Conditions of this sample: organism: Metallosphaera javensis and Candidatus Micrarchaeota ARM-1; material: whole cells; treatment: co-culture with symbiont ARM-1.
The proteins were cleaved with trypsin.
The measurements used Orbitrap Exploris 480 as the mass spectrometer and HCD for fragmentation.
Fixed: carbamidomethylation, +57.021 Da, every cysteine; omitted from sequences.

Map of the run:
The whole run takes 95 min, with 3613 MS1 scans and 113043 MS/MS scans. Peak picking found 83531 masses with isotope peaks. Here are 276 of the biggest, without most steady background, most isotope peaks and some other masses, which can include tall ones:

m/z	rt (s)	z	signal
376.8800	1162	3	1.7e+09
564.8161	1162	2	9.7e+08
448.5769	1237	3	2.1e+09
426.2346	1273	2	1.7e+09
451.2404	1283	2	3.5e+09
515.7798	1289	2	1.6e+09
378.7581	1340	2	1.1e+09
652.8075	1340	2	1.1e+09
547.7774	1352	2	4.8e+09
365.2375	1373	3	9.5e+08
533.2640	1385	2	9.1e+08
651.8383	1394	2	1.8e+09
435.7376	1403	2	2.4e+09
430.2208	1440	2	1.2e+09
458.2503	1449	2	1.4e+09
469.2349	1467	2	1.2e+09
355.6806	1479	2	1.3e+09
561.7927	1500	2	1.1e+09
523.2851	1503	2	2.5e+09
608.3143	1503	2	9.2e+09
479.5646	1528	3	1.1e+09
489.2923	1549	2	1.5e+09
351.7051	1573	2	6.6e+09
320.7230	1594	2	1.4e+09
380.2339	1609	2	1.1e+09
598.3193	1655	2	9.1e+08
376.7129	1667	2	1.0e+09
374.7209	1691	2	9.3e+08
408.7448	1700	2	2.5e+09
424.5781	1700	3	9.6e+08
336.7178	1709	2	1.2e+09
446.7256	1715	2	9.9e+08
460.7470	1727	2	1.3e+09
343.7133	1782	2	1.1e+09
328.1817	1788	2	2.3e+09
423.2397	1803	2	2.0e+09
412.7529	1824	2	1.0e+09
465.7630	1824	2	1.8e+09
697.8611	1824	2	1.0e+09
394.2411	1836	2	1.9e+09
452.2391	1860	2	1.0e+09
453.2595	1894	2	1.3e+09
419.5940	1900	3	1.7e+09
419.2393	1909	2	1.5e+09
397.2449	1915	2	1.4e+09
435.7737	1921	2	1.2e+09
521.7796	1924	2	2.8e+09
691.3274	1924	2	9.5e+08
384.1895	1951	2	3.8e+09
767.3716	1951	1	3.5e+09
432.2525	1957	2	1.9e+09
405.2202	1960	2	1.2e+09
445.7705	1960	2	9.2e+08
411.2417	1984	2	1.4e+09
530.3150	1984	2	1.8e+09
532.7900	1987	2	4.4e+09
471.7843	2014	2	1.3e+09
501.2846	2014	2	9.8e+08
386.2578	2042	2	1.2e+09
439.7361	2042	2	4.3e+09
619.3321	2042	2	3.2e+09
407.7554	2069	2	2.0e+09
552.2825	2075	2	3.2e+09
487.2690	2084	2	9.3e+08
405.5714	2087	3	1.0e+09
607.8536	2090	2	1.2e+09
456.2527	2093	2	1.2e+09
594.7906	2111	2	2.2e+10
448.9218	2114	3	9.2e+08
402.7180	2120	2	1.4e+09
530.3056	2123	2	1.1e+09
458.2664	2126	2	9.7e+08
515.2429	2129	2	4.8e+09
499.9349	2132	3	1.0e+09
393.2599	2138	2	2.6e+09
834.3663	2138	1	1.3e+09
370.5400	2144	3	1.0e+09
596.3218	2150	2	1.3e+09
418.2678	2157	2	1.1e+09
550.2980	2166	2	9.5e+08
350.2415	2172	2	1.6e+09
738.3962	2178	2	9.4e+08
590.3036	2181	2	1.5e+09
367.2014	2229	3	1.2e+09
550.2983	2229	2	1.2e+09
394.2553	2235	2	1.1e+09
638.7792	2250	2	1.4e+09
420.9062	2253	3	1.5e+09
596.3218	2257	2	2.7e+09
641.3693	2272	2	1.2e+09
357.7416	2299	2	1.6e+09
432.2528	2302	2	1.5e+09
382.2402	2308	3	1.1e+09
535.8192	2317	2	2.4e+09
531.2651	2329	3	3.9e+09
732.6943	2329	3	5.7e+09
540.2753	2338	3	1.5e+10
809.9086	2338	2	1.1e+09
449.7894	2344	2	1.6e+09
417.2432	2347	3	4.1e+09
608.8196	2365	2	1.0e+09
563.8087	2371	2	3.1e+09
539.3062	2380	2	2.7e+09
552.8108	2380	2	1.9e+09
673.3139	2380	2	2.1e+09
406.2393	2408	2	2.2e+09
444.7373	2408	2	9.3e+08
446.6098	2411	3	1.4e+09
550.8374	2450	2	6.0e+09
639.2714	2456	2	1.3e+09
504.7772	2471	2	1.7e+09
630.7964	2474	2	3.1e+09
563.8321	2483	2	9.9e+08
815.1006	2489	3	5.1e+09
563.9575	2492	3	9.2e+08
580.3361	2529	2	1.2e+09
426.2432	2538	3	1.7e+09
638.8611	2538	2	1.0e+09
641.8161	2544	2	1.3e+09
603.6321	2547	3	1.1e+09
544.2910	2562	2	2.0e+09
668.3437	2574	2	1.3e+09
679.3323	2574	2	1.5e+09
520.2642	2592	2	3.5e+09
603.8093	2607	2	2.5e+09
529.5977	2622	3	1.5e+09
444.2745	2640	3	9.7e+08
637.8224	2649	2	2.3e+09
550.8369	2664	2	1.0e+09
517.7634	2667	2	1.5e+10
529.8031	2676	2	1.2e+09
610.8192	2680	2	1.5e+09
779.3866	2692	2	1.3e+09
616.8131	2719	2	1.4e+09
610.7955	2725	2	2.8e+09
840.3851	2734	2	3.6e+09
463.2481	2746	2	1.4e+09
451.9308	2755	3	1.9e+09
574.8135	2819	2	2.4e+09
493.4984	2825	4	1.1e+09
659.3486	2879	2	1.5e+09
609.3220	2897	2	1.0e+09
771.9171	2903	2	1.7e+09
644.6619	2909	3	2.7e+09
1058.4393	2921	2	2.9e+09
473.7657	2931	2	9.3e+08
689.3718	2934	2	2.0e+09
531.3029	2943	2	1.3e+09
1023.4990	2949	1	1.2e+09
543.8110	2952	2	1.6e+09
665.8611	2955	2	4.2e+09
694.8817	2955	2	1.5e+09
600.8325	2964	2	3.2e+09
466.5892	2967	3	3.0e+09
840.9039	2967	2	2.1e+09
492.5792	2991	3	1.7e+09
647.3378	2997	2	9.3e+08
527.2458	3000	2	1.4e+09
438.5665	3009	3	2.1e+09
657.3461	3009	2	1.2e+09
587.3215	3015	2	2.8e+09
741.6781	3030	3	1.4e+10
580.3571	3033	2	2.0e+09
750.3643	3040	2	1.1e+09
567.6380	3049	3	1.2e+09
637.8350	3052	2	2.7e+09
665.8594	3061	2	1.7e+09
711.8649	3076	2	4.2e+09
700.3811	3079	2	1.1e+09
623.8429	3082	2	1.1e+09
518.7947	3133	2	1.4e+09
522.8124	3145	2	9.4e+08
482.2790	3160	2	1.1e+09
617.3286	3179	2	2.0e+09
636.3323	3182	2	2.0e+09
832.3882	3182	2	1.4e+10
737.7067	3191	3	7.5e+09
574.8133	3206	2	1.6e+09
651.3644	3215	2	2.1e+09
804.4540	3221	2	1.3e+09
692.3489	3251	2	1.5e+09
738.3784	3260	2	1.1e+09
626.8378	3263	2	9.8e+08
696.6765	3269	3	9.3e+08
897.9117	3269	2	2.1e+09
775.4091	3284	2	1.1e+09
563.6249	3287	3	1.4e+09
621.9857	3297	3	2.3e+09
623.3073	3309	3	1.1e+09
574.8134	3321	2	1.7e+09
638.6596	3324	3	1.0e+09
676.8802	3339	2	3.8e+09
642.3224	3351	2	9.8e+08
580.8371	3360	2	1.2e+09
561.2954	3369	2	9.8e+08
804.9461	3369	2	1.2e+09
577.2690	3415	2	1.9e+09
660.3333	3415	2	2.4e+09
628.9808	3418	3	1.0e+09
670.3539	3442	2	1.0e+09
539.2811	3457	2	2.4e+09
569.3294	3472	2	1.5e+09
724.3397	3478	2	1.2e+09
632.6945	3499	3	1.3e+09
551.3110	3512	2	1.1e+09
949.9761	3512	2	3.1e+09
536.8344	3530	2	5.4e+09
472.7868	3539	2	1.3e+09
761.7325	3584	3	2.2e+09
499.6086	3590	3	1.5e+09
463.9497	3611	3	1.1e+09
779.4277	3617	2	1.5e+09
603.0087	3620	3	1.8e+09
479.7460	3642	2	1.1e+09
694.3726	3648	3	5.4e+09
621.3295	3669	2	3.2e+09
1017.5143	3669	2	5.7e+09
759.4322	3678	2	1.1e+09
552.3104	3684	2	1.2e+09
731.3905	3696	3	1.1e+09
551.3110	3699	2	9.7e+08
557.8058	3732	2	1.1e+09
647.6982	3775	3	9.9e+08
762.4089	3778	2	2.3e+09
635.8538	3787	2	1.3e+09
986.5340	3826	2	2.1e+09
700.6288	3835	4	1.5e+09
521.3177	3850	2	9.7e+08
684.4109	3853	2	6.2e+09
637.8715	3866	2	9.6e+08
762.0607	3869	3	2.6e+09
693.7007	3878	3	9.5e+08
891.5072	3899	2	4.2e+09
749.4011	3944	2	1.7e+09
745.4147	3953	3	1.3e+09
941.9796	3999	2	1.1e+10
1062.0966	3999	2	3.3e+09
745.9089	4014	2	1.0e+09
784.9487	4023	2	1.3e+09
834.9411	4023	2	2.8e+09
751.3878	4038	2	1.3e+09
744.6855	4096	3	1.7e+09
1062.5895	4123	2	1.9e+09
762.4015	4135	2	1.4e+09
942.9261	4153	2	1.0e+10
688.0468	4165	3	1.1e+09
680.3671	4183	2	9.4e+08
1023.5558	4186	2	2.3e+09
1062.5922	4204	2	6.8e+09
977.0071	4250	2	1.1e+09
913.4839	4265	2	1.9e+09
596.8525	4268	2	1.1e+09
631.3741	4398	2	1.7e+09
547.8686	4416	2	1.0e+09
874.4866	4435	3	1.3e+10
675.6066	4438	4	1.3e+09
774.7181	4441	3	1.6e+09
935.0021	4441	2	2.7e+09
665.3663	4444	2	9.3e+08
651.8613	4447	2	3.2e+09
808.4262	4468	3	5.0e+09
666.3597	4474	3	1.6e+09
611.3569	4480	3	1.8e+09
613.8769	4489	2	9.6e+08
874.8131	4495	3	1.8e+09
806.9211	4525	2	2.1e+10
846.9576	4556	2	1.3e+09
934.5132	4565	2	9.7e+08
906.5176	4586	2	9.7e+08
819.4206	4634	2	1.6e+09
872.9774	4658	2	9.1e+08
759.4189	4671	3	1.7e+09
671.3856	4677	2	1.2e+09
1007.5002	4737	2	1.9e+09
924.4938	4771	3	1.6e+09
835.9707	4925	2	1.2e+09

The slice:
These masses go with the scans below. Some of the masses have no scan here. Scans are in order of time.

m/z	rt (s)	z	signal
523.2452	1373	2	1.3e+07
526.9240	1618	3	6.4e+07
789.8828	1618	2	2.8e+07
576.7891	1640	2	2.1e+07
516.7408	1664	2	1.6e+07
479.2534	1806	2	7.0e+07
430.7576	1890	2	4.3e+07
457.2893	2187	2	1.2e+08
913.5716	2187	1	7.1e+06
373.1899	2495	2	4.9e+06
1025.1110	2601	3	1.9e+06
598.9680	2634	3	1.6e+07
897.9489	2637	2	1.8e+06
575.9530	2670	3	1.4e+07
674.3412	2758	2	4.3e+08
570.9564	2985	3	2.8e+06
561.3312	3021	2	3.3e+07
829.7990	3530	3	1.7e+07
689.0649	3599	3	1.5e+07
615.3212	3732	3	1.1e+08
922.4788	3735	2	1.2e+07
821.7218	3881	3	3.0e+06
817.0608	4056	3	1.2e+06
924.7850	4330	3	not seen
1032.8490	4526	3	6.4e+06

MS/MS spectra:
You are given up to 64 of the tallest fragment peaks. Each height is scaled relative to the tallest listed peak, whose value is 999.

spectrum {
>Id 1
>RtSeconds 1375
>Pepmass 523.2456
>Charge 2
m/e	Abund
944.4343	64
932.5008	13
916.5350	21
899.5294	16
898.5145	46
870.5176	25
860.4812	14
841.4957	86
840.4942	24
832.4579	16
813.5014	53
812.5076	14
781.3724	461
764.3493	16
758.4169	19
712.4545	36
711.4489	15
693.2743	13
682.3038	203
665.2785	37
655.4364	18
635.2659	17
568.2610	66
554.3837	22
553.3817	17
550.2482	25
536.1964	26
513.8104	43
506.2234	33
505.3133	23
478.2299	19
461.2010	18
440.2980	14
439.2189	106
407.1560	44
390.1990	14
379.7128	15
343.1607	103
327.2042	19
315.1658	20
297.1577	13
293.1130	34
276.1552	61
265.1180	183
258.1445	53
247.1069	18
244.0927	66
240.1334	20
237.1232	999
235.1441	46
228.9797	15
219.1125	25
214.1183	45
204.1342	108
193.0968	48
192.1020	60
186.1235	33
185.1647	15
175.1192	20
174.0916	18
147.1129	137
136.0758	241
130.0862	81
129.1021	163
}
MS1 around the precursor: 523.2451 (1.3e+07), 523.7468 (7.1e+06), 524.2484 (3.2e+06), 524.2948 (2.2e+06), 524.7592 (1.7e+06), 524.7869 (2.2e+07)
Explained peaks:
- y1 +K, 147.1129
- y2 +E, 276.1552
- y3 +Y, 439.2189
- y4 +E, 568.2610
- y5 +N, 682.3038
- y6 +V, 781.3724
- y7 +Y, 944.4343
- b2 +TY, 265.1180
- b4 +VN, 478.2299
- y1-H2O, 129.1021
- y1-NH3, 130.0862
- y2-H2O, 258.1445
- y4-H2O, 550.2482
- y5-NH3, 665.2785
- y6-NH3, 764.3493
- b2-H2O, 247.1069
- b4-NH3, 461.2010
- a2, 237.1232
- int VN-CO, 186.1235
- int VN, 214.1183
- int NE, 244.0927
- int EY, 293.1130
- int VNE, 343.1607
- int NEY, 407.1560
- int YVNE, 506.2234
- int NEYE, 536.1964
- imm Y, 136.0758
Assignment: TYVNEYEK
Posterior probability: 0.99
Probably co-isolated: RVAILTGEGK, 2+, precursor 522.31. Ions: y2 204.1342, y4 390.1990, b4 440.2980, b5 553.3817, b7 711.4489, b8 840.4942

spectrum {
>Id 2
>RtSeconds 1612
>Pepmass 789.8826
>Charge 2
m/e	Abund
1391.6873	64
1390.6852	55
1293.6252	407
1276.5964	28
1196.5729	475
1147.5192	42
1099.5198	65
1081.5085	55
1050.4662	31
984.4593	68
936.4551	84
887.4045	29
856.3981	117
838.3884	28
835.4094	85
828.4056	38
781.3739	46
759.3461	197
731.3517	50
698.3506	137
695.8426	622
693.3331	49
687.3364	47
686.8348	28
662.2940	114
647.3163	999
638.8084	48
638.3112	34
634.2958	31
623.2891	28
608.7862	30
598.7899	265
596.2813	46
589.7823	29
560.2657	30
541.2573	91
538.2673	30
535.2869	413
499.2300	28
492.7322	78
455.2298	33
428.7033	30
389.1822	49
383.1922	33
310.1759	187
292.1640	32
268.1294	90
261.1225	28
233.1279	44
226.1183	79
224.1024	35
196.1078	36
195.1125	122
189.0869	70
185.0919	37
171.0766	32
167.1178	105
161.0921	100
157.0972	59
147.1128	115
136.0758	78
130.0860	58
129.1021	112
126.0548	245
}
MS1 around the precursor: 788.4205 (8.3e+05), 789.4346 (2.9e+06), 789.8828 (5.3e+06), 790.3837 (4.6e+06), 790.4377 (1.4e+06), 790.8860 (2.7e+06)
Explained peaks:
- y1 +K, 147.1128
- y2 +Y, 310.1759
- y4 +PQ, 535.2869
- y5 +Y, 698.3506
- y6 +H, 835.4094
- y7 +T, 936.4551
- y8 +Y, 1099.5198
- y9 +P, 1196.5729
- y9^2, 598.7899
- y10 +P, 1293.6252
- y10^2, 647.3163
- y11 +P, 1390.6852
- y11^2, 695.8426
- b2 +TS, 189.0869
- b4 +PP, 383.1922
- y1-H2O, 129.1021
- y1-NH3, 130.0860
- y2-H2O, 292.1640
- y8-H2O, 1081.5085
- y8-H2O^2, 541.2573
- y9-H2O^2, 589.7823
- y10-NH3, 1276.5964
- y10-H2O^2, 638.3112
- y10-NH3^2, 638.8084
- y11-H2O^2, 686.8348
- y11-NH3^2, 687.3364
- b2-H2O, 171.0766
- b3-H2O, 268.1294
- a2, 161.0921
- p-NH3^2, 781.3739
- int SP-CO, 157.0972
- int PP-CO, 167.1178
- int SP, 185.0919
- int PP, 195.1125
- int PQ, 226.1183
- int PY-CO, 233.1279
- int PY, 261.1225
- int YPQ, 389.1822
- int PPPY, 455.2298
- int PYTH, 499.2300
- int PPYTH, 596.2813
- int PYTHY, 662.2940
- int PPPYTH, 693.3331
- int PPYTHY, 759.3461
- imm Y, 136.0758
- y11+i, 1391.6873
Assignment: TSPPPYTHYPQYK
Posterior probability: 0.99

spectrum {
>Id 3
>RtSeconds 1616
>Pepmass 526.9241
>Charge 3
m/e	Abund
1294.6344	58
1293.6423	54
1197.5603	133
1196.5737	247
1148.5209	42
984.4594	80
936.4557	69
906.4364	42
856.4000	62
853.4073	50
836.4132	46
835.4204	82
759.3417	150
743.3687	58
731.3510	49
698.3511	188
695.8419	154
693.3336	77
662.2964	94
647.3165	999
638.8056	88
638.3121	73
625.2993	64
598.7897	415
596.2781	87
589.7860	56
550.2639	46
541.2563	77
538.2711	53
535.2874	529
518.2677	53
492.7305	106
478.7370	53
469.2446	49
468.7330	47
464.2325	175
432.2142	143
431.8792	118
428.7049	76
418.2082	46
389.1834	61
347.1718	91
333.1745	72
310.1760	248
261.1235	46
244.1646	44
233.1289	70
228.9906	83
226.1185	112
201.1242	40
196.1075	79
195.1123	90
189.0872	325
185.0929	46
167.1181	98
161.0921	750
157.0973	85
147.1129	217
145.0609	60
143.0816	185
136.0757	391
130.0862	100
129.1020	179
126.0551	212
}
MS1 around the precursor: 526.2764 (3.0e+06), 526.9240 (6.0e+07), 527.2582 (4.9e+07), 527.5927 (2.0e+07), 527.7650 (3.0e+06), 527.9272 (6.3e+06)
The same neutral mass as scan 2, at another charge and at about the same time. The peaks in common include scan 2's y2, y4, y5, y7, y9, y9^2, y10^2 and y11^2.
Explained peaks:
- y1 +K, 147.1129
- y2 +Y, 310.1760
- y4 +PQ, 535.2874
- y5 +Y, 698.3511
- y6^2 +H, 418.2082
- y7 +T, 936.4557
- y7^2, 468.7330
- y8^2 +Y, 550.2639
- y9 +P, 1196.5737
- y9^2, 598.7897
- y10^2 +P, 647.3165
- y10^3, 431.8792
- y11^2 +P, 695.8419
- y11^3, 464.2325
- b2 +TS, 189.0872
- y1-H2O, 129.1020
- y1-NH3, 130.0862
- y8-H2O^2, 541.2563
- y9-H2O^2, 589.7860
- y10-H2O^2, 638.3121
- y10-NH3^2, 638.8056
- b6-H2O, 625.2993
- a2, 161.0921
- int SP-CO, 157.0973
- int PP-CO, 167.1181
- int SP, 185.0929
- int PP, 195.1123
- int PQ, 226.1185
- int PY-CO, 233.1289
- int PY, 261.1235
- int YPQ, 389.1834
- int PPYTH, 596.2781
- int PYTHY, 662.2964
- int PPPYTH, 693.3336
- int PPYTHY, 759.3417
- imm Y, 136.0757
- y10^3+i, 432.2142
Assignment: TSPPPYTHYPQYK
Posterior probability: 0.99

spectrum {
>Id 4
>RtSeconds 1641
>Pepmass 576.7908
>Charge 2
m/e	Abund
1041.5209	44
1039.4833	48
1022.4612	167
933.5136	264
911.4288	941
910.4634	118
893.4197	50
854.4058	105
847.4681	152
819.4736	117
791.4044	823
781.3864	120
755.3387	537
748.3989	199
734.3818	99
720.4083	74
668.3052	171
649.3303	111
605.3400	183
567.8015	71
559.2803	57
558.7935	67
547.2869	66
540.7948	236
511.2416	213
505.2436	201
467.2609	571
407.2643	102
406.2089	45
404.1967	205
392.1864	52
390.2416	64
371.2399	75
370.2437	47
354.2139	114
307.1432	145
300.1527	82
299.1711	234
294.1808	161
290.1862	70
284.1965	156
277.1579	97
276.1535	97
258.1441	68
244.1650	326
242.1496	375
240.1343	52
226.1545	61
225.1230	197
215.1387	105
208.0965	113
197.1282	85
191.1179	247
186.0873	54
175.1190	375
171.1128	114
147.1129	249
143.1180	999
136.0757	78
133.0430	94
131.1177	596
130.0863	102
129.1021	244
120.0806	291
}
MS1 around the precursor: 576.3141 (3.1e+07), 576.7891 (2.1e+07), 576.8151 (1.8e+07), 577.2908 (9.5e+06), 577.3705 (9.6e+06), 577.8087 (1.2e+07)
Explained peaks:
- y1 +K, 147.1129
- y2 +P, 244.1650
- y3 +C, 404.1967
- y4 +T, 505.2436
- y5 +Y, 668.3052
- y6 +S, 755.3387
- y7 +V, 854.4058
- y8 +G, 911.4288
- y9 +Q, 1039.4833
- b2 +LQ, 242.1496
- b3 +G, 299.1711
- y1-H2O, 129.1021
- y1-NH3, 130.0863
- y2-H2O, 226.1545
- y8-H2O, 893.4197
- y9-NH3, 1022.4612
- y9-H2O^2, 511.2416
- b2-NH3, 225.1230
- b5-H2O, 467.2609
- imm C(cam), 133.0430
- imm Y, 136.0757
Assignment: LQGVSYTCPK
Posterior probability: 0.99

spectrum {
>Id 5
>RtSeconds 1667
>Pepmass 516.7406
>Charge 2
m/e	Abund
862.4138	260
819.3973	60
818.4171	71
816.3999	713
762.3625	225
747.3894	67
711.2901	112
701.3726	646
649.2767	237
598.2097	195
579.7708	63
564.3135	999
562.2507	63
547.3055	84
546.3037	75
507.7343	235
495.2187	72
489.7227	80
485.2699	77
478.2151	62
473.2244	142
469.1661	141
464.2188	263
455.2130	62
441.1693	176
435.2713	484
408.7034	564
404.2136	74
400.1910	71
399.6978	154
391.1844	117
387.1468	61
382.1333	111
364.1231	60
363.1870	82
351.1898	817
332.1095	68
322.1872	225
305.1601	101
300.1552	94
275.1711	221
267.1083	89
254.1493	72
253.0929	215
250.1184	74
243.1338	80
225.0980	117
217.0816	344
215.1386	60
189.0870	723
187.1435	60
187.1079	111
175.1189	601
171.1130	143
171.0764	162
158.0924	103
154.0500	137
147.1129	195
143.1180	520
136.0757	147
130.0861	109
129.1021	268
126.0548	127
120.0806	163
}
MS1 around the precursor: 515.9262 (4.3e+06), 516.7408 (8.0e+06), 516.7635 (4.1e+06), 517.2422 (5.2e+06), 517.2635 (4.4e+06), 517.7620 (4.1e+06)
Explained peaks:
- y1 +R, 175.1189
- y2 +F, 322.1872
- y3 +L, 435.2713
- y4 +E, 564.3135
- y5 +H, 701.3726
- y5^2, 351.1898
- y6 +D, 816.3999
- y6^2, 408.7034
- y7^2 +E, 473.2244
- b2 +SE, 217.0816
- b3 +D, 332.1095
- b4 +H, 469.1661
- b5 +E, 598.2097
- b6 +L, 711.2901
- y1-NH3, 158.0924
- y2-NH3, 305.1601
- y4-H2O, 546.3037
- y6-H2O^2, 399.6978
- y6-NH3^2, 400.1910
- y7-H2O^2, 464.2188
- a2, 189.0870
- a4, 441.1693
- p-H2O^2, 507.7343
- int EL-CO, 215.1386
- int DH-CO, 225.0980
- int EL, 243.1338
- int DH, 253.0929
- int HE, 267.1083
- int EDH-H2O, 364.1231
- int EDH, 382.1333
- int DHEL, 495.2187
- imm F, 120.0806
Assignment: SEDHELFR
Posterior probability: 0.99

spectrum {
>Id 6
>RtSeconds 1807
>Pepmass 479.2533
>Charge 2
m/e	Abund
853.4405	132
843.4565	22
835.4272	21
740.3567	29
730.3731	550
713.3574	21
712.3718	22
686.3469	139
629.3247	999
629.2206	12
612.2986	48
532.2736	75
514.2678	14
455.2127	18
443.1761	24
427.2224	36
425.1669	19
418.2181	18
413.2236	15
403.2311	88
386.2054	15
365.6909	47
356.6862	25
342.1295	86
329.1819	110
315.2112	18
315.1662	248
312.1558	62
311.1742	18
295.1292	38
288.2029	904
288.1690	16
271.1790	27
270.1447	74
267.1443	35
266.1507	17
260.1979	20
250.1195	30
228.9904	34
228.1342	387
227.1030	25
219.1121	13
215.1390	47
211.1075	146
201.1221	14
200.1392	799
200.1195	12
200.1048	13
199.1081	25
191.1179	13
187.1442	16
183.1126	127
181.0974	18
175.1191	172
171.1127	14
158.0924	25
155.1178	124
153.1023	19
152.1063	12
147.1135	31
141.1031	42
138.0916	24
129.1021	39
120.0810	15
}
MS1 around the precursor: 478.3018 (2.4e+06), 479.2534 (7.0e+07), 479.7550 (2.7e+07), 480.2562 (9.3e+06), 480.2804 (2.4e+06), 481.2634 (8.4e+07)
Explained peaks: none made
Assignment: not identified

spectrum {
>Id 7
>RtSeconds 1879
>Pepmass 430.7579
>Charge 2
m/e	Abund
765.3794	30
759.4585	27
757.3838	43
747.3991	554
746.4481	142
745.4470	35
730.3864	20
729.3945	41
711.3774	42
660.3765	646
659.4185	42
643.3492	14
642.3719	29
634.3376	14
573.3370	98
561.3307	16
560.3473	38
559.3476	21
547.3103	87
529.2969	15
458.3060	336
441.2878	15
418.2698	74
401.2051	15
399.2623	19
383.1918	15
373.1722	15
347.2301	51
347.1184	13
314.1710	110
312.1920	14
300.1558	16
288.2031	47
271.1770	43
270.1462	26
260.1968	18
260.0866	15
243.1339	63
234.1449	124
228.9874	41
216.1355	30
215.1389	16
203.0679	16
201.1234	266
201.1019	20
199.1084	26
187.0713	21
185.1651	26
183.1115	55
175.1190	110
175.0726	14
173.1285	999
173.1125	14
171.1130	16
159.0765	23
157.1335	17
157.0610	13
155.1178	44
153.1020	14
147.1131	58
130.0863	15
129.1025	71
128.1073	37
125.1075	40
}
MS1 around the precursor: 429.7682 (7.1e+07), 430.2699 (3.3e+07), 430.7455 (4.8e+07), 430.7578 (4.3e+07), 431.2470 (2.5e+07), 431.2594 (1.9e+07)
Explained peaks:
- y1 +K, 147.1131
- y2 +S, 234.1449
- y3 +L, 347.2301
- y4 +A, 418.2698
- y5 +E, 547.3103
- y7 +VI, 759.4585
- b2 +TV, 201.1234
- y1-H2O, 129.1025
- y1-NH3, 130.0863
- y2-H2O, 216.1355
- y5-H2O, 529.2969
- b2-H2O, 183.1115
- a2, 173.1285
- int IEA, 314.1710
- int EALS, 401.2051
Assignment: TVIEALSK
Posterior probability: 0.98

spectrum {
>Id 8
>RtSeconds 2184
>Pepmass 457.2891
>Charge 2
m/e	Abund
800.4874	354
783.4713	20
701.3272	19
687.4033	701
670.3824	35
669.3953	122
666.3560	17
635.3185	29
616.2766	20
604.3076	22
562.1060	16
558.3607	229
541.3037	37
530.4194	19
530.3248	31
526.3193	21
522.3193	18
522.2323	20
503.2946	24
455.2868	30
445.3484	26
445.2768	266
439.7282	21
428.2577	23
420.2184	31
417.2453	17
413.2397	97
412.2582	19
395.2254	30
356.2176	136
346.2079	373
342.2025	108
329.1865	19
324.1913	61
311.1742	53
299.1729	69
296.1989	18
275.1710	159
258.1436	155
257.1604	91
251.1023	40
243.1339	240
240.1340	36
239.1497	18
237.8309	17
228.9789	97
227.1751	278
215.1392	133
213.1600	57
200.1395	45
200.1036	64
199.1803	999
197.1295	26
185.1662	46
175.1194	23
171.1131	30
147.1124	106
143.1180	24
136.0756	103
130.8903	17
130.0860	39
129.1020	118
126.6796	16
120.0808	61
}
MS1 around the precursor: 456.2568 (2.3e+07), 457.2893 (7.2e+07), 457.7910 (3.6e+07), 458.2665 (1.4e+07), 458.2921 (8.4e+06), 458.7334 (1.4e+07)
Explained peaks:
- y1 +K, 147.1124
- y2 +Q, 275.1710
- y3 +A, 346.2079
- y4 +V, 445.2768
- y5 +I, 558.3607
- y6 +E, 687.4033
- y7 +L, 800.4874
- b2 +IL, 227.1751
- b3 +E, 356.2176
- y1-H2O, 129.1020
- y1-NH3, 130.0860
- y2-H2O, 257.1604
- y2-NH3, 258.1436
- y6-H2O, 669.3953
- y6-NH3, 670.3824
- a2, 199.1803
- int VA-CO, 143.1180
- int VA, 171.1131
- int IV-CO, 185.1662
- int AQ, 200.1036
- int IV, 213.1600
- int LE-CO, 215.1392
- int LE, 243.1339
- int VAQ, 299.1729
- int EIV-H2O, 324.1913
- int EIV, 342.2025
- int IVAQ, 412.2582
- int EIVA, 413.2397
- int LEIV, 455.2868
Assignment: ILEIVAQK
Posterior probability: 0.99

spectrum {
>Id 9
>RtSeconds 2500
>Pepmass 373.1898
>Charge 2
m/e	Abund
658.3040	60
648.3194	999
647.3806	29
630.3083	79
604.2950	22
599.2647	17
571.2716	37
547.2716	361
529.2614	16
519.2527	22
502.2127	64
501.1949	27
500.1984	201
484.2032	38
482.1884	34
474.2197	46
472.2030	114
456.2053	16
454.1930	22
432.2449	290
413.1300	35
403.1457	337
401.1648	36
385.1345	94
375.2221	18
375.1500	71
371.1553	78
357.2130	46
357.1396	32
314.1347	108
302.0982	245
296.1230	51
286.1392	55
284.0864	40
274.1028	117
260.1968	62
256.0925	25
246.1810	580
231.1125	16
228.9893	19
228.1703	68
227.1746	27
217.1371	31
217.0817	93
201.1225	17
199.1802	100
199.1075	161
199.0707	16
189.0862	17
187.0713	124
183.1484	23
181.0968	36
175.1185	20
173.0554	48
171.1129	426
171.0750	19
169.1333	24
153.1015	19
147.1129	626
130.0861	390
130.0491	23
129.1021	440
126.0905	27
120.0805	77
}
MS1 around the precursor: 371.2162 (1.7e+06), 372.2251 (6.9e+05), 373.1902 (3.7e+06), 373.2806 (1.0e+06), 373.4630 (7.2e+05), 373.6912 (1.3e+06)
Explained peaks:
- y1 +K, 147.1129
- y2 +V, 246.1810
- y3 +E, 375.2221
- y4 +G, 432.2449
- y5 +D, 547.2716
- y6 +T, 648.3194
- b2 +PT, 199.1075
- b3 +D, 314.1347
- b4 +G, 371.1553
- b5 +E, 500.1984
- b6 +V, 599.2647
- y1-H2O, 129.1021
- y1-NH3, 130.0861
- y2-H2O, 228.1703
- y3-H2O, 357.2130
- y5-H2O, 529.2614
- y6-H2O, 630.3083
- b2-H2O, 181.0968
- b3-H2O, 296.1230
- b5-H2O, 482.1884
- a2, 171.1129
- a3, 286.1392
- a5, 472.2030
- a6, 571.2716
- int DG, 173.0554
- int GE, 187.0713
- int TD-CO, 189.0862
- int TD-H2O, 199.0707
- int TD, 217.0817
- int TDG-H2O, 256.0925
- int TDG, 274.1028
- int DGE-H2O, 284.0864
- int DGE, 302.0982
- int DGEV, 401.1648
- int TDGE, 403.1457
Assignment: PTDGEVK
Posterior probability: 0.99

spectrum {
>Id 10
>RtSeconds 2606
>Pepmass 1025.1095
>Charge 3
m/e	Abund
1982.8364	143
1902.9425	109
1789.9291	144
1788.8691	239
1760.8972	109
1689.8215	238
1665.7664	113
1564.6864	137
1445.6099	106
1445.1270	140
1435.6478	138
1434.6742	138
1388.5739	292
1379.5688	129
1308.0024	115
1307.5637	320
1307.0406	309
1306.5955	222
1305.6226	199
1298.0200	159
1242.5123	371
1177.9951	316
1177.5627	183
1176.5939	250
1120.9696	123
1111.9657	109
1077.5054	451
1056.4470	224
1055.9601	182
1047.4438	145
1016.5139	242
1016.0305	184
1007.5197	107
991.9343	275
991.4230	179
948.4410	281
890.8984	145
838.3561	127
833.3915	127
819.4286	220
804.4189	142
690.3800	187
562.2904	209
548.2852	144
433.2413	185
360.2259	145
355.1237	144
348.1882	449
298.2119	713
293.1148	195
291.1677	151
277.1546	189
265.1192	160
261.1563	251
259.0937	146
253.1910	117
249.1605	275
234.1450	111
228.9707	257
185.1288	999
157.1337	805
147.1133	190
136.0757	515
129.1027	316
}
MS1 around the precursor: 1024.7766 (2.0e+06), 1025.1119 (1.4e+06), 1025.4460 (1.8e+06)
Explained peaks: none made
Assignment: no confident match

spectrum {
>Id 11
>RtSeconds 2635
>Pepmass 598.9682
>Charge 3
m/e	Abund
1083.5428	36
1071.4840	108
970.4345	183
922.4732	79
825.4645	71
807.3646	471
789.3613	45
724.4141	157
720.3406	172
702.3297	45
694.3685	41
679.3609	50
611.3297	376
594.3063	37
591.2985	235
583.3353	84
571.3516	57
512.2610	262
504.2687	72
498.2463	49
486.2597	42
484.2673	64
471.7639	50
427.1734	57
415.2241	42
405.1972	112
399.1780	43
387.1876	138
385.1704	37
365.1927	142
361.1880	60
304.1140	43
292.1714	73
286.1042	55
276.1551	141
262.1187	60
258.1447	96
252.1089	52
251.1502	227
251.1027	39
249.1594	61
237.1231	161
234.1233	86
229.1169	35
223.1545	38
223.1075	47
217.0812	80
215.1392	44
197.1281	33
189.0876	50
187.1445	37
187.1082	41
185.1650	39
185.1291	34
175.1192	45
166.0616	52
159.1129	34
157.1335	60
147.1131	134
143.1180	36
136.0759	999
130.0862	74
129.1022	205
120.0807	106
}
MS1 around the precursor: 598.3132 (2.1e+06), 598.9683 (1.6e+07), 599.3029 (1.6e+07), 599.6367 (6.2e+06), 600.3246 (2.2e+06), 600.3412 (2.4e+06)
Explained peaks:
- y1 +K, 147.1131
- y2 +E, 276.1551
- y3 +E, 405.1972
- y4 +V, 504.2687
- y5 +S, 591.2985
- y6 +E, 720.3406
- y8 +YS, 970.4345
- y9 +T, 1071.4840
- b2 +LH, 251.1502
- b3 +N, 365.1927
- b4 +F, 512.2610
- b5 +V, 611.3297
- b6 +L, 724.4141
- b7 +T, 825.4645
- y1-H2O, 129.1022
- y1-NH3, 130.0862
- y2-H2O, 258.1447
- y3-H2O, 387.1876
- y4-H2O, 486.2597
- y6-H2O, 702.3297
- y7-H2O, 789.3613
- b5-NH3, 594.3063
- a2, 223.1545
- a4, 484.2673
- a5, 583.3353
- int SV-CO, 159.1129
- int SV, 187.1082
- int LT-CO, 187.1445
- int SE-CO, 189.0876
- int LT-H2O, 197.1281
- int LT, 215.1392
- int SE, 217.0812
- int YS-CO, 223.1075
- int VE, 229.1169
- int NF-CO, 234.1233
- int YS, 251.1027
- int HN, 252.1089
- int NF, 262.1187
- int SES-H2O, 286.1042
- int SES, 304.1140
- int NFV, 361.1880
- int HNF, 399.1780
- int HNFV, 498.2463
- imm F, 120.0807
- imm Y, 136.0759
Assignment: LHNFVLTYSESVEEK
Posterior probability: 0.99

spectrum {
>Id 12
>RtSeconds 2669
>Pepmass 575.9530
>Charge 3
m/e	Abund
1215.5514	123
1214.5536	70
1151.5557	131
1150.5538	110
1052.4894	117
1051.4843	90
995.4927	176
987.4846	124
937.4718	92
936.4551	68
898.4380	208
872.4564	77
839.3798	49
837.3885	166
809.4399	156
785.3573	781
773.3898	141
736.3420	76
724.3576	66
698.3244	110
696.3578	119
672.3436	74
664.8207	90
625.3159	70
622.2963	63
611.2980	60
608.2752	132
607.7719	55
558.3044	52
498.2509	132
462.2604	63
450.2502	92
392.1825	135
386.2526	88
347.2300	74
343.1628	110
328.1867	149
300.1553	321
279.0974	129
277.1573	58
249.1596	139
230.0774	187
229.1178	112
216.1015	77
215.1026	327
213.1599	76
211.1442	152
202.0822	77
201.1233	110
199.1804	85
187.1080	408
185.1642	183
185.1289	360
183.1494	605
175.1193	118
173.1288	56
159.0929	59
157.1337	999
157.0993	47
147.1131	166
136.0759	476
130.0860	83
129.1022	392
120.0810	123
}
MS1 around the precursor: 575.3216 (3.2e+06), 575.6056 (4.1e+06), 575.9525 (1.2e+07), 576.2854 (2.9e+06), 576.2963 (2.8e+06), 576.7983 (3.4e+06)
Explained peaks:
- y1 +K, 147.1131
- y3 +M[Oxidation]R, 450.2502
- y5 +GD, 622.2963
- y6 +N, 736.3420
- y7 +T, 837.3885
- y8 +V, 936.4551
- y9 +D, 1051.4843
- y10 +Y, 1214.5536
- y10^2, 607.7719
- b2 +AL, 185.1289
- b3 +D, 300.1553
- y1-H2O, 129.1022
- y1-NH3, 130.0860
- y3-CH4SO, 386.2526
- y6-CH4SO, 672.3436
- y7-CH4SO, 773.3898
- y8-CH4SO, 872.4564
- y9-CH4SO, 987.4846
- y10-CH4SO, 1150.5538
- a2, 157.1337
- int LDV, 328.1867
- int IYD, 392.1825
- imm Y, 136.0759
- y9+i, 1052.4894
- y10-CH4SO+i, 1151.5557
Assignment: ALDVIYDVTNGDM[Oxidation]RK
Posterior probability: 0.99

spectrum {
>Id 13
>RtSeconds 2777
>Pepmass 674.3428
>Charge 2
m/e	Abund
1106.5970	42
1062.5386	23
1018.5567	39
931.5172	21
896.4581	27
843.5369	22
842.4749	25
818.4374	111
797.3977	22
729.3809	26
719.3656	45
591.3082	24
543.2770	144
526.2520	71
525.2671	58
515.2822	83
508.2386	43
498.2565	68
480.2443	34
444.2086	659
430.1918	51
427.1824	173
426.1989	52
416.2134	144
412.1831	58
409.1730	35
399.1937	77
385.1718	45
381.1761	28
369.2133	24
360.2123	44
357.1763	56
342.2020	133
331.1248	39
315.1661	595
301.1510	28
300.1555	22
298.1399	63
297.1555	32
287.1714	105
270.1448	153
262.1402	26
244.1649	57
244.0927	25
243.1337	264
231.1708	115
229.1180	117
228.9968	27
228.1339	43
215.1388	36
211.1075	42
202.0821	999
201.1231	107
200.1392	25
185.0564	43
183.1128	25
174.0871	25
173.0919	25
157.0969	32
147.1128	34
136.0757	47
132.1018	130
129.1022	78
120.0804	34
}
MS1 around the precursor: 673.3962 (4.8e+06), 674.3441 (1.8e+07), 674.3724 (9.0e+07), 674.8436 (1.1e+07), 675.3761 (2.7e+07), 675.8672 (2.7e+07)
Explained peaks:
- y1 +K, 147.1128
- y2 +P, 244.1649
- y6, 729.3809
- y7 +L, 842.4749
- y9 +GY, 1062.5386
- b2 +VG, 157.0969
- a2, 129.1022
- imm Y, 136.0757
Assignment: VGEGYLENELPK
Posterior probability: 0.90

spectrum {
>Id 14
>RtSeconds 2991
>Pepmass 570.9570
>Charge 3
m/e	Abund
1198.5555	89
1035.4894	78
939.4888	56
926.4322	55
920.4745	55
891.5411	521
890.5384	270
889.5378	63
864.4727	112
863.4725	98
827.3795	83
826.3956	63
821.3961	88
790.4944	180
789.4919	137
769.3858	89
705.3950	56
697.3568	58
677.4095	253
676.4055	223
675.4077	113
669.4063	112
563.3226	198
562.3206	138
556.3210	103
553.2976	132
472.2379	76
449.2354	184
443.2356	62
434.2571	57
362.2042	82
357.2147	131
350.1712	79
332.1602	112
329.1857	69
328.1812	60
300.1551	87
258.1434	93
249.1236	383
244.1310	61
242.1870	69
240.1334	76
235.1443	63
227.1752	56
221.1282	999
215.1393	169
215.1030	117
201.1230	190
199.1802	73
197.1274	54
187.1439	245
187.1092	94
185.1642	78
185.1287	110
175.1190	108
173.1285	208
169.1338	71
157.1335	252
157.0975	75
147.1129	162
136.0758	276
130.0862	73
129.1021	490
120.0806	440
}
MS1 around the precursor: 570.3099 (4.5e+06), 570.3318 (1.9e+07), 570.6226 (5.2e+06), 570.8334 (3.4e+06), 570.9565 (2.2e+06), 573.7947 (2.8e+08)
Explained peaks:
- y1 +K, 147.1129
- y3 +MR, 434.2571
- y7, 821.3961
- y9 +DV, 1035.4894
- y10 +Y, 1198.5555
- b2 +AL, 185.1287
- b3 +D, 300.1551
- y1-H2O, 129.1021
- y1-NH3, 130.0862
- a2, 157.1335
- imm Y, 136.0758
Assignment: ALDVIYDVTNGDMRK at M+1
Posterior probability: 0.90

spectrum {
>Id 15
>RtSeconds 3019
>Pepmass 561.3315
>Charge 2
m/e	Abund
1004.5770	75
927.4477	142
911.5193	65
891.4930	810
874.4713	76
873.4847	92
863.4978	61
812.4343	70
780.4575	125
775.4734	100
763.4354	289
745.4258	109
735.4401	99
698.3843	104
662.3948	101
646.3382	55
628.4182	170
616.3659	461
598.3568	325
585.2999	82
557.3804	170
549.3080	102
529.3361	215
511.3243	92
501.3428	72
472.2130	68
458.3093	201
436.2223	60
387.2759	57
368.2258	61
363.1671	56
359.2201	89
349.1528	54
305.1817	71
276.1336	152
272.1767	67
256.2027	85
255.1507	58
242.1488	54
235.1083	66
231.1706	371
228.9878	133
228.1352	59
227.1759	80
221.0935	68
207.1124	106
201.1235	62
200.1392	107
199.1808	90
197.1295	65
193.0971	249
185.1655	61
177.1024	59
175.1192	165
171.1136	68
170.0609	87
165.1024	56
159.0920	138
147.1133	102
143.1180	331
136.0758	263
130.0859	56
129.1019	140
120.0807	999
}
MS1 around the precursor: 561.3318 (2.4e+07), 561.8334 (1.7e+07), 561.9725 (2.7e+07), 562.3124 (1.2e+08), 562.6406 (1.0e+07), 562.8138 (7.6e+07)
Explained peaks:
- y2 +LV, 231.1706
- b2 +LK[Methyl], 256.2027
- b5 +SSV, 529.3361
- b6 +S, 616.3659
- b7 +F, 763.4354
- b8 +Q, 891.4930
- b9 +L, 1004.5770
- b5-H2O, 511.3243
- b6-H2O, 598.3568
- b7-H2O, 745.4258
- b8-H2O, 873.4847
- b8-NH3, 874.4713
- a5, 501.3428
- a7, 735.4401
- a8, 863.4978
- int SF-CO, 207.1124
- int SF, 235.1083
- int QL, 242.1488
- int FQ, 276.1336
- int SFQ, 363.1671
- imm F, 120.0807
Assignment: LK[Methyl]SSVSFQLV
Posterior probability: 0.85

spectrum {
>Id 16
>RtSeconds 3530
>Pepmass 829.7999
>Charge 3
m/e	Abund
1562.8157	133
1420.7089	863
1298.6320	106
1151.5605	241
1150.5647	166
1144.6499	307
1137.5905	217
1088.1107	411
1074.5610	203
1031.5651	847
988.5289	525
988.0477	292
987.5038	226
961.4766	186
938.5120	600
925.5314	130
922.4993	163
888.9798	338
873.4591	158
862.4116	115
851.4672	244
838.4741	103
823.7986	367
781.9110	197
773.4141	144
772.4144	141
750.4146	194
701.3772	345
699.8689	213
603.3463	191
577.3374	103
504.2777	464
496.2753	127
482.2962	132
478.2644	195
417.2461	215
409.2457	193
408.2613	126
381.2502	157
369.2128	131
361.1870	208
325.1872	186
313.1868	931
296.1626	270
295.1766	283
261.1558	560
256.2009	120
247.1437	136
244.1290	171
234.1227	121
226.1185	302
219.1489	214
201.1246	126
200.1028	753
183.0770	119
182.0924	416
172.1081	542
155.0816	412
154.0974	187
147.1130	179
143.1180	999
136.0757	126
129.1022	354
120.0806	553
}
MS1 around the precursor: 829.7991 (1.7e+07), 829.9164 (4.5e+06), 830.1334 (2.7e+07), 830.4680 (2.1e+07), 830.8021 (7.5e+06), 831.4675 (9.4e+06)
Explained peaks:
- y1 +K, 147.1130
- y2 +N, 261.1558
- y4 +GV, 417.2461
- y5 +S, 504.2777
- y6 +V, 603.3463
- y7 +F, 750.4146
- y8 +T, 851.4672
- y9 +A, 922.4993
- y11 +SQ, 1137.5905
- y14 +PAD, 1420.7089
- b2 +QA, 200.1028
- b3 +L, 313.1868
- y1-H2O, 129.1022
- y2-NH3, 244.1290
- b2-H2O, 182.0924
- b2-NH3, 183.0770
- b3-H2O, 295.1766
- b3-NH3, 296.1626
- b4-H2O, 408.2613
- b4-NH3, 409.2457
- b5-NH3, 496.2753
- a2, 172.1081
- int LS, 201.1246
- int FV-CO, 219.1489
- int FV, 247.1437
- imm F, 120.0806
Assignment: QALLSVVNIKPADSQATFVSGVNK at M+1
Posterior probability: 0.85

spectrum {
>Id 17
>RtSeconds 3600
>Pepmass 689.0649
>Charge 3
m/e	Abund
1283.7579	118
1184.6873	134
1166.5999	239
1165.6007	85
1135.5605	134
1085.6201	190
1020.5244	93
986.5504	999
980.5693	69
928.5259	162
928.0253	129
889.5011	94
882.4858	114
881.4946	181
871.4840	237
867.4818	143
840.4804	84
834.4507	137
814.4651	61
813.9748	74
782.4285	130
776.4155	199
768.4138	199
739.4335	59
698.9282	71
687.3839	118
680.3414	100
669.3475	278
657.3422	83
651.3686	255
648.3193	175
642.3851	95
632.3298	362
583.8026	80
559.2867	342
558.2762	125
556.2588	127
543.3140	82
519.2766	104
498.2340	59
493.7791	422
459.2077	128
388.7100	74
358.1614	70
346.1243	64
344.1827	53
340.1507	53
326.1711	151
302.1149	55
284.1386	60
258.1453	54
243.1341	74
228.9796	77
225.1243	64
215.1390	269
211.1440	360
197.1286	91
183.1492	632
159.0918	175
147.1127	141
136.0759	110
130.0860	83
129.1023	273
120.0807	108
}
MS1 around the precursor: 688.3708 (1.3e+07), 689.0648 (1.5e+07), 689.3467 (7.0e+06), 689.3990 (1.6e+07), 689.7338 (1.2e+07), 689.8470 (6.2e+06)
Explained peaks:
- y4, 519.2766
- y5 +E, 648.3193
- y6 +K, 776.4155
- y6^2, 388.7100
- y7 +L, 889.5011
- y8 +P, 986.5504
- y8^2, 493.7791
- y9 +V, 1085.6201
- y9^2, 543.3140
- y10 +V, 1184.6873
- y11 +V, 1283.7579
- y11^2, 642.3851
- y12^2 +I, 698.9282
- y14^2 +TE, 813.9748
- y15^2 +D, 871.4840
- y16^2 +L, 928.0253
- y17^3 +P, 651.3686
- b2 +LP, 211.1440
- b6, 669.3475
- b7 +I, 782.4285
- b8 +V, 881.4946
- b9 +V, 980.5693
- a2, 183.1492
- int VP, 197.1286
- int EI-CO, 215.1390
- int EI-H2O, 225.1243
- int EI, 243.1341
- int KE, 258.1453
- int PLD, 326.1711
- int TEI, 344.1827
- int DTE, 346.1243
- int LDTE, 459.2077
- int PLDTE, 556.2588
- int PLKEEK[Methyl], 739.4335
- y16^2+i, 928.5259
Assignment: LPLDTEIVVVPLKEEK[Methyl]TQ
Posterior probability: 0.65
Alternative assignments: LPLDTEIVVVPLKEE[Methyl]KTQ [0.20]

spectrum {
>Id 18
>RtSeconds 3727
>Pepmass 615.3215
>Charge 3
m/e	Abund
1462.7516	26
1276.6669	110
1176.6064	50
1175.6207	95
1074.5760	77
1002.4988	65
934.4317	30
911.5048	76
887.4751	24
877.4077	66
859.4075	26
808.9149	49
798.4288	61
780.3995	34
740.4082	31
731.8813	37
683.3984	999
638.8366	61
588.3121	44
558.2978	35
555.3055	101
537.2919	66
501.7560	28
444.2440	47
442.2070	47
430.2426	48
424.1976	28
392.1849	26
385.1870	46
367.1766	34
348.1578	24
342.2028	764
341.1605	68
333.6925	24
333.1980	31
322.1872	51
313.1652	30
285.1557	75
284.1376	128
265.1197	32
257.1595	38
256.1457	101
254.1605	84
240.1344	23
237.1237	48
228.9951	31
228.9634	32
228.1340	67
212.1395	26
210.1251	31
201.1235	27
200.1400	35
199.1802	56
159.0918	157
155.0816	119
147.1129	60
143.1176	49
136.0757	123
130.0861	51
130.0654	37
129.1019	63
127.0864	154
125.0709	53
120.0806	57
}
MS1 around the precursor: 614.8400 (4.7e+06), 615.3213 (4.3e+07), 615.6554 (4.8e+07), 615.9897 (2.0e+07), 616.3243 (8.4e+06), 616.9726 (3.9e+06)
Explained peaks:
- y1 +K, 147.1129
- y2 +W, 333.1980
- y3 +P, 430.2426
- y5 +PR, 683.3984
- y5^2, 342.2028
- y6 +D, 798.4288
- y7 +I, 911.5048
- y8 +Y, 1074.5760
- y9 +T, 1175.6207
- y9^2, 588.3121
- y10 +T, 1276.6669
- y10^2, 638.8366
- y11 +W, 1462.7516
- y11^2, 731.8813
- y12^2 +P, 780.3995
- y13^2 +G, 808.9149
- b3 +GGI, 228.1340
- b4 +G, 285.1557
- y1-H2O, 129.1019
- y1-NH3, 130.0861
- y5-NH3^2, 333.6925
- b3-H2O, 210.1251
- a3, 200.1400
- a4, 257.1595
- int GP-CO, 127.0864
- int GP, 155.0816
- int TY-CO, 237.1237
- int PR, 254.1605
- int PW-CO, 256.1457
- int TY, 265.1197
- int PW, 284.1376
- int GPW, 341.1605
- int PWT-H2O, 367.1766
- int PWT, 385.1870
- int GPWT, 442.2070
- int PRPW, 537.2919
- imm Y, 136.0757
- imm W, 159.0918
Assignment: GGIGPWTTYIDPRPWK
Posterior probability: 0.99

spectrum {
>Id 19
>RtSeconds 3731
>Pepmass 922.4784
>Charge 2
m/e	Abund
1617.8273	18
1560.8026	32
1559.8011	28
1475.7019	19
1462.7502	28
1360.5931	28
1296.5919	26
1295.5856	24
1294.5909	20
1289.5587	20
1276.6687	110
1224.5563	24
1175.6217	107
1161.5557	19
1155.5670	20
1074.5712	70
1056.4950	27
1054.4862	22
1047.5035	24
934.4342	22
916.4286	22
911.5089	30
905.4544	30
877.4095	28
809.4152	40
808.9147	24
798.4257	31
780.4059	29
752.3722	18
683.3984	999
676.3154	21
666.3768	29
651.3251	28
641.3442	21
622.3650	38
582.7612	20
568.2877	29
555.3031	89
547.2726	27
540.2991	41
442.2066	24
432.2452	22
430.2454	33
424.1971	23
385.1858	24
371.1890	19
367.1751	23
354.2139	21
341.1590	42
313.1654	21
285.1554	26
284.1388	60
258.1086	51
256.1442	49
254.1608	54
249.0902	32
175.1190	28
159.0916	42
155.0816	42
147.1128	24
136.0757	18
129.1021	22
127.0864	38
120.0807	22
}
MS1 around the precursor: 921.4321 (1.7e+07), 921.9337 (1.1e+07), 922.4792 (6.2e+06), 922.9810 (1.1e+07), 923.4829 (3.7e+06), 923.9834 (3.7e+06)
Same neutral mass as scan 18, in a different charge state and at about the same time. Shared peaks include that scan's y6, y7, y8, y9, y10, y11, y12^2 and y13^2.
Explained peaks:
- y1 +K, 147.1128
- y3 +PW, 430.2454
- y5 +PR, 683.3984
- y6 +D, 798.4257
- y7 +I, 911.5089
- y8 +Y, 1074.5712
- y9 +T, 1175.6217
- y10 +T, 1276.6687
- y11 +W, 1462.7502
- y12 +P, 1559.8011
- y12^2, 780.4059
- y13^2 +G, 808.9147
- b4, 285.1554
- b6 +PW, 568.2877
- b11, 1161.5557
- y1-H2O, 129.1021
- y5-NH3, 666.3768
- b7-H2O, 651.3251
- b8-H2O, 752.3722
- int GP-CO, 127.0864
- int GP, 155.0816
- int PR, 254.1608
- int PW-CO, 256.1442
- int PW, 284.1388
- int GPW, 341.1590
- int PWT-H2O, 367.1751
- int PWT, 385.1858
- int GPWT, 442.2066
- imm Y, 136.0757
- imm W, 159.0916
- y13^2+i, 809.4152
- y12+i, 1560.8026
Assignment: GGIGPWTTYIDPRPWK
Posterior probability: 0.99

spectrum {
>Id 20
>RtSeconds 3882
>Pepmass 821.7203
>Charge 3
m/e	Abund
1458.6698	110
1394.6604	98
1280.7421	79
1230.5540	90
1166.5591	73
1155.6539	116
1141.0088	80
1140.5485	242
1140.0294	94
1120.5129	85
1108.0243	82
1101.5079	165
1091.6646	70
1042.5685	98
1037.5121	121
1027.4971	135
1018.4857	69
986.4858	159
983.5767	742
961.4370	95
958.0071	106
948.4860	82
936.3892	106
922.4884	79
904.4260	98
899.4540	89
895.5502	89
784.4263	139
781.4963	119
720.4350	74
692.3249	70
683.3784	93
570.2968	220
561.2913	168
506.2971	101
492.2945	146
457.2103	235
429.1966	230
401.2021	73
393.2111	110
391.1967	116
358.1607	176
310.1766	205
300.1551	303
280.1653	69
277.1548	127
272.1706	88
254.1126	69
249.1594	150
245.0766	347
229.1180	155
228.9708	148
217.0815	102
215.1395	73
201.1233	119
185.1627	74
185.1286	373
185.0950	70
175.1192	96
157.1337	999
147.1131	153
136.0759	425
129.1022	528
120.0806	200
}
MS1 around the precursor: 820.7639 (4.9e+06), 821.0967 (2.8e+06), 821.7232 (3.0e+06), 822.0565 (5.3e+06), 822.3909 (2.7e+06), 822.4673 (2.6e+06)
Explained peaks:
- y1 +K, 147.1131
- y2 +Y, 310.1766
- y3 +M[Oxidation], 457.2103
- y4 +L, 570.2968
- y5 +L, 683.3784
- y6 +T, 784.4263
- y7 +D, 899.4540
- y8 +S, 986.4858
- y9 +D, 1101.5079
- y10 +E, 1230.5540
- y12 +DL, 1458.6698
- y16^2, 961.4370
- y19^2 +DEI, 1140.0294
- b2 +AL, 185.1286
- b3 +D, 300.1551
- b4 +E, 429.1966
- b10, 1120.5129
- y1-H2O, 129.1022
- y3-CH4SO, 393.2111
- y4-CH4SO, 506.2971
- y8-CH4SO, 922.4884
- y9-CH4SO, 1037.5121
- y10-CH4SO, 1166.5591
- y12-CH4SO, 1394.6604
- y19-CH4SO^2, 1108.0243
- a2, 157.1337
- a4, 401.2021
- int LD-CO, 201.1233
- int TL, 215.1395
- int DT, 217.0815
- int LD, 229.1180
- int DE, 245.0766
- int LDE, 358.1607
- imm Y, 136.0759
Assignment: ALDEIDGYKDLEDSDTLLM[Oxidation]YK
Posterior probability: 0.99

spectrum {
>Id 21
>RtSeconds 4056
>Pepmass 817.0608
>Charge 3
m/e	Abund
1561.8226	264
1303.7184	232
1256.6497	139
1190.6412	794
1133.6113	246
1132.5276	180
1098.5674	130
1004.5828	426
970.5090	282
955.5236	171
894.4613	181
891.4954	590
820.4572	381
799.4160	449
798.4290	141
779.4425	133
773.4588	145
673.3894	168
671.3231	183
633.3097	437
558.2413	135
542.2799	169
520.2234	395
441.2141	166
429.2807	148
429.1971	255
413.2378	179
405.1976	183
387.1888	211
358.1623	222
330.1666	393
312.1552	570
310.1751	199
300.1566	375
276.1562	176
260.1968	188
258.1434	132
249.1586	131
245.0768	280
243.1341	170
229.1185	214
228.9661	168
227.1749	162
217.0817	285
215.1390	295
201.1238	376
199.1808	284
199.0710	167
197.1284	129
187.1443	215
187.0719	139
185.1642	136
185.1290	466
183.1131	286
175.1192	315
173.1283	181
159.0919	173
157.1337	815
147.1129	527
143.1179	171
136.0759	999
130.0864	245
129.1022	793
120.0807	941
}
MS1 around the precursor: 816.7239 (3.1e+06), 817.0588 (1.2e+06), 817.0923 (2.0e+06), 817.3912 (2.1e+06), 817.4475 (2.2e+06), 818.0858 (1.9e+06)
Explained peaks:
- y1 +K, 147.1129
- y2 +Y, 310.1751
- y3 +M, 441.2141
- y8, 970.5090
- b2 +AL, 185.1290
- b3 +D, 300.1566
- b4 +E, 429.1971
- b5 +I, 542.2799
- y1-H2O, 129.1022
- y1-NH3, 130.0864
- a2, 157.1337
- int DTL-H2O, 312.1552
- int DTL, 330.1666
- int LDE, 358.1623
- imm Y, 136.0759
Assignment: ALDEIDGYKDLEDSDTLLMYK at M+2
Posterior probability: 0.90

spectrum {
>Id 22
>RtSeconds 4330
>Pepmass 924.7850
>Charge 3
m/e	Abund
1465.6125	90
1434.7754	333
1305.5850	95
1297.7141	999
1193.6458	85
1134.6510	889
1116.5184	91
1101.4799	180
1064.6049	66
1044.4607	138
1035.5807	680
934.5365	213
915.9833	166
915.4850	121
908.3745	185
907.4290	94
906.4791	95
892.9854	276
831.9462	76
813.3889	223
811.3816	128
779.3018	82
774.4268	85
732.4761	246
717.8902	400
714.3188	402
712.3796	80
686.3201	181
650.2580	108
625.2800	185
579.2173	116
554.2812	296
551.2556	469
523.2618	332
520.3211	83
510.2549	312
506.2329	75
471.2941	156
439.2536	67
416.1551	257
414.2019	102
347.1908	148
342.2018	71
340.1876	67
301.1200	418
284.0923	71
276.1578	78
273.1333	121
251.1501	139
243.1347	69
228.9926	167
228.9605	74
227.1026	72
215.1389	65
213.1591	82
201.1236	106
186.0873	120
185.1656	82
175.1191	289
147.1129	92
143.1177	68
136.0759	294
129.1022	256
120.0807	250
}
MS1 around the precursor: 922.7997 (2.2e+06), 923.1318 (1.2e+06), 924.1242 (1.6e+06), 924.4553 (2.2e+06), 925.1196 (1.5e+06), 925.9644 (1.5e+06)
Explained peaks:
- y1 +R, 175.1191
- y8, 1044.4607
- y9 +G, 1101.4799
- y9^2, 551.2556
- y11 +GF, 1305.5850
- y12 +C, 1465.6125
- b10, 1064.6049
- b11 +E, 1193.6458
- imm F, 120.0807
- imm Y, 136.0759
Assignment: KVGVGLAYYLEICGFGPYEYSETR at M+1
Posterior probability: 0.75

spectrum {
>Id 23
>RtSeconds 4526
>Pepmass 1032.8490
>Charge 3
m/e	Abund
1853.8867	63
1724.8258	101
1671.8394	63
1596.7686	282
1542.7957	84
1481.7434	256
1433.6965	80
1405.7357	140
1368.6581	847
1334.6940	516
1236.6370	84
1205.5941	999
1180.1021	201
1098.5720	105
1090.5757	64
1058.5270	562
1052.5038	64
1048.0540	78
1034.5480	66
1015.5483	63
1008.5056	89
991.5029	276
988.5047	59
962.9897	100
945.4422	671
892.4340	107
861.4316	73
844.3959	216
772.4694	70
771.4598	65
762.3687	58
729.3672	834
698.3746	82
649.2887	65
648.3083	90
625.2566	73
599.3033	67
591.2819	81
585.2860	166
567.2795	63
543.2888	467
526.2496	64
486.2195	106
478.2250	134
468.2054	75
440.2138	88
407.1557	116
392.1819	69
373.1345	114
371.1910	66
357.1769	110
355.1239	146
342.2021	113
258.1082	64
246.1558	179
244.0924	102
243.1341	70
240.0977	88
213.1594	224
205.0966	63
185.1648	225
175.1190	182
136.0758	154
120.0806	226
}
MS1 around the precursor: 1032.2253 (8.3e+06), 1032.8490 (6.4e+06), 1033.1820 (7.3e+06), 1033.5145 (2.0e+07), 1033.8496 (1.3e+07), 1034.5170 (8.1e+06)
Explained peaks:
- y1 +R, 175.1190
- y4 +SSE, 478.2250
- y8, 892.4340
- y9 +V, 991.5029
- y10 +V, 1090.5757
- y12 +PF, 1334.6940
- y13 +A, 1405.7357
- y14 +H, 1542.7957
- y15 +E, 1671.8394
- y18^2 +PGV, 962.9897
- y20^2 +LG, 1048.0540
- y21^2 +T, 1098.5720
- y22^2 +Y, 1180.1021
- y23^2 +I, 1236.6370
- b2 +FG, 205.0966
- b4 +SD, 407.1557
- b6 +FA, 625.2566
- imm F, 120.0806
- imm Y, 136.0758
Assignment: FGSDFAIYTLGPGVEHAPFVVSVIDSSER
Posterior probability: 0.99

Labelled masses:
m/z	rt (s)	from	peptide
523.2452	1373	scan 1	TYVNEYEK
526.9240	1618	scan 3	TSPPPYTHYPQYK
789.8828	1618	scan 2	TSPPPYTHYPQYK
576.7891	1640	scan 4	LQGVSYTCPK
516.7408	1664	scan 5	SEDHELFR
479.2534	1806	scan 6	not assigned
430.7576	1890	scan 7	TVIEALSK
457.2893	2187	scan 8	ILEIVAQK
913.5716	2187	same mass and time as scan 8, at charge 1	ILEIVAQK
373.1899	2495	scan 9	PTDGEVK
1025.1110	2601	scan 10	not assigned
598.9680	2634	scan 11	LHNFVLTYSESVEEK
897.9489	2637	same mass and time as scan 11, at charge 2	LHNFVLTYSESVEEK
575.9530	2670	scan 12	ALDVIYDVTNGDM[Oxidation]RK
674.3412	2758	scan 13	VGEGYLENELPK
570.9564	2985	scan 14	ALDVIYDVTNGDMRK at M+1
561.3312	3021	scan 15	LK[Methyl]SSVSFQLV
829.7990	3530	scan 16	QALLSVVNIKPADSQATFVSGVNK at M+1
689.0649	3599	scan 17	LPLDTEIVVVPLKEEK[Methyl]TQ (site uncertain)
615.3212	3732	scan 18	GGIGPWTTYIDPRPWK
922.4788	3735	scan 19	GGIGPWTTYIDPRPWK
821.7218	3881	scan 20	ALDEIDGYKDLEDSDTLLM[Oxidation]YK
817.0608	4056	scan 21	ALDEIDGYKDLEDSDTLLMYK at M+2
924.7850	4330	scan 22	KVGVGLAYYLEICGFGPYEYSETR at M+1 (uncertain)
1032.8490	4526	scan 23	FGSDFAIYTLGPGVEHAPFVVSVIDSSER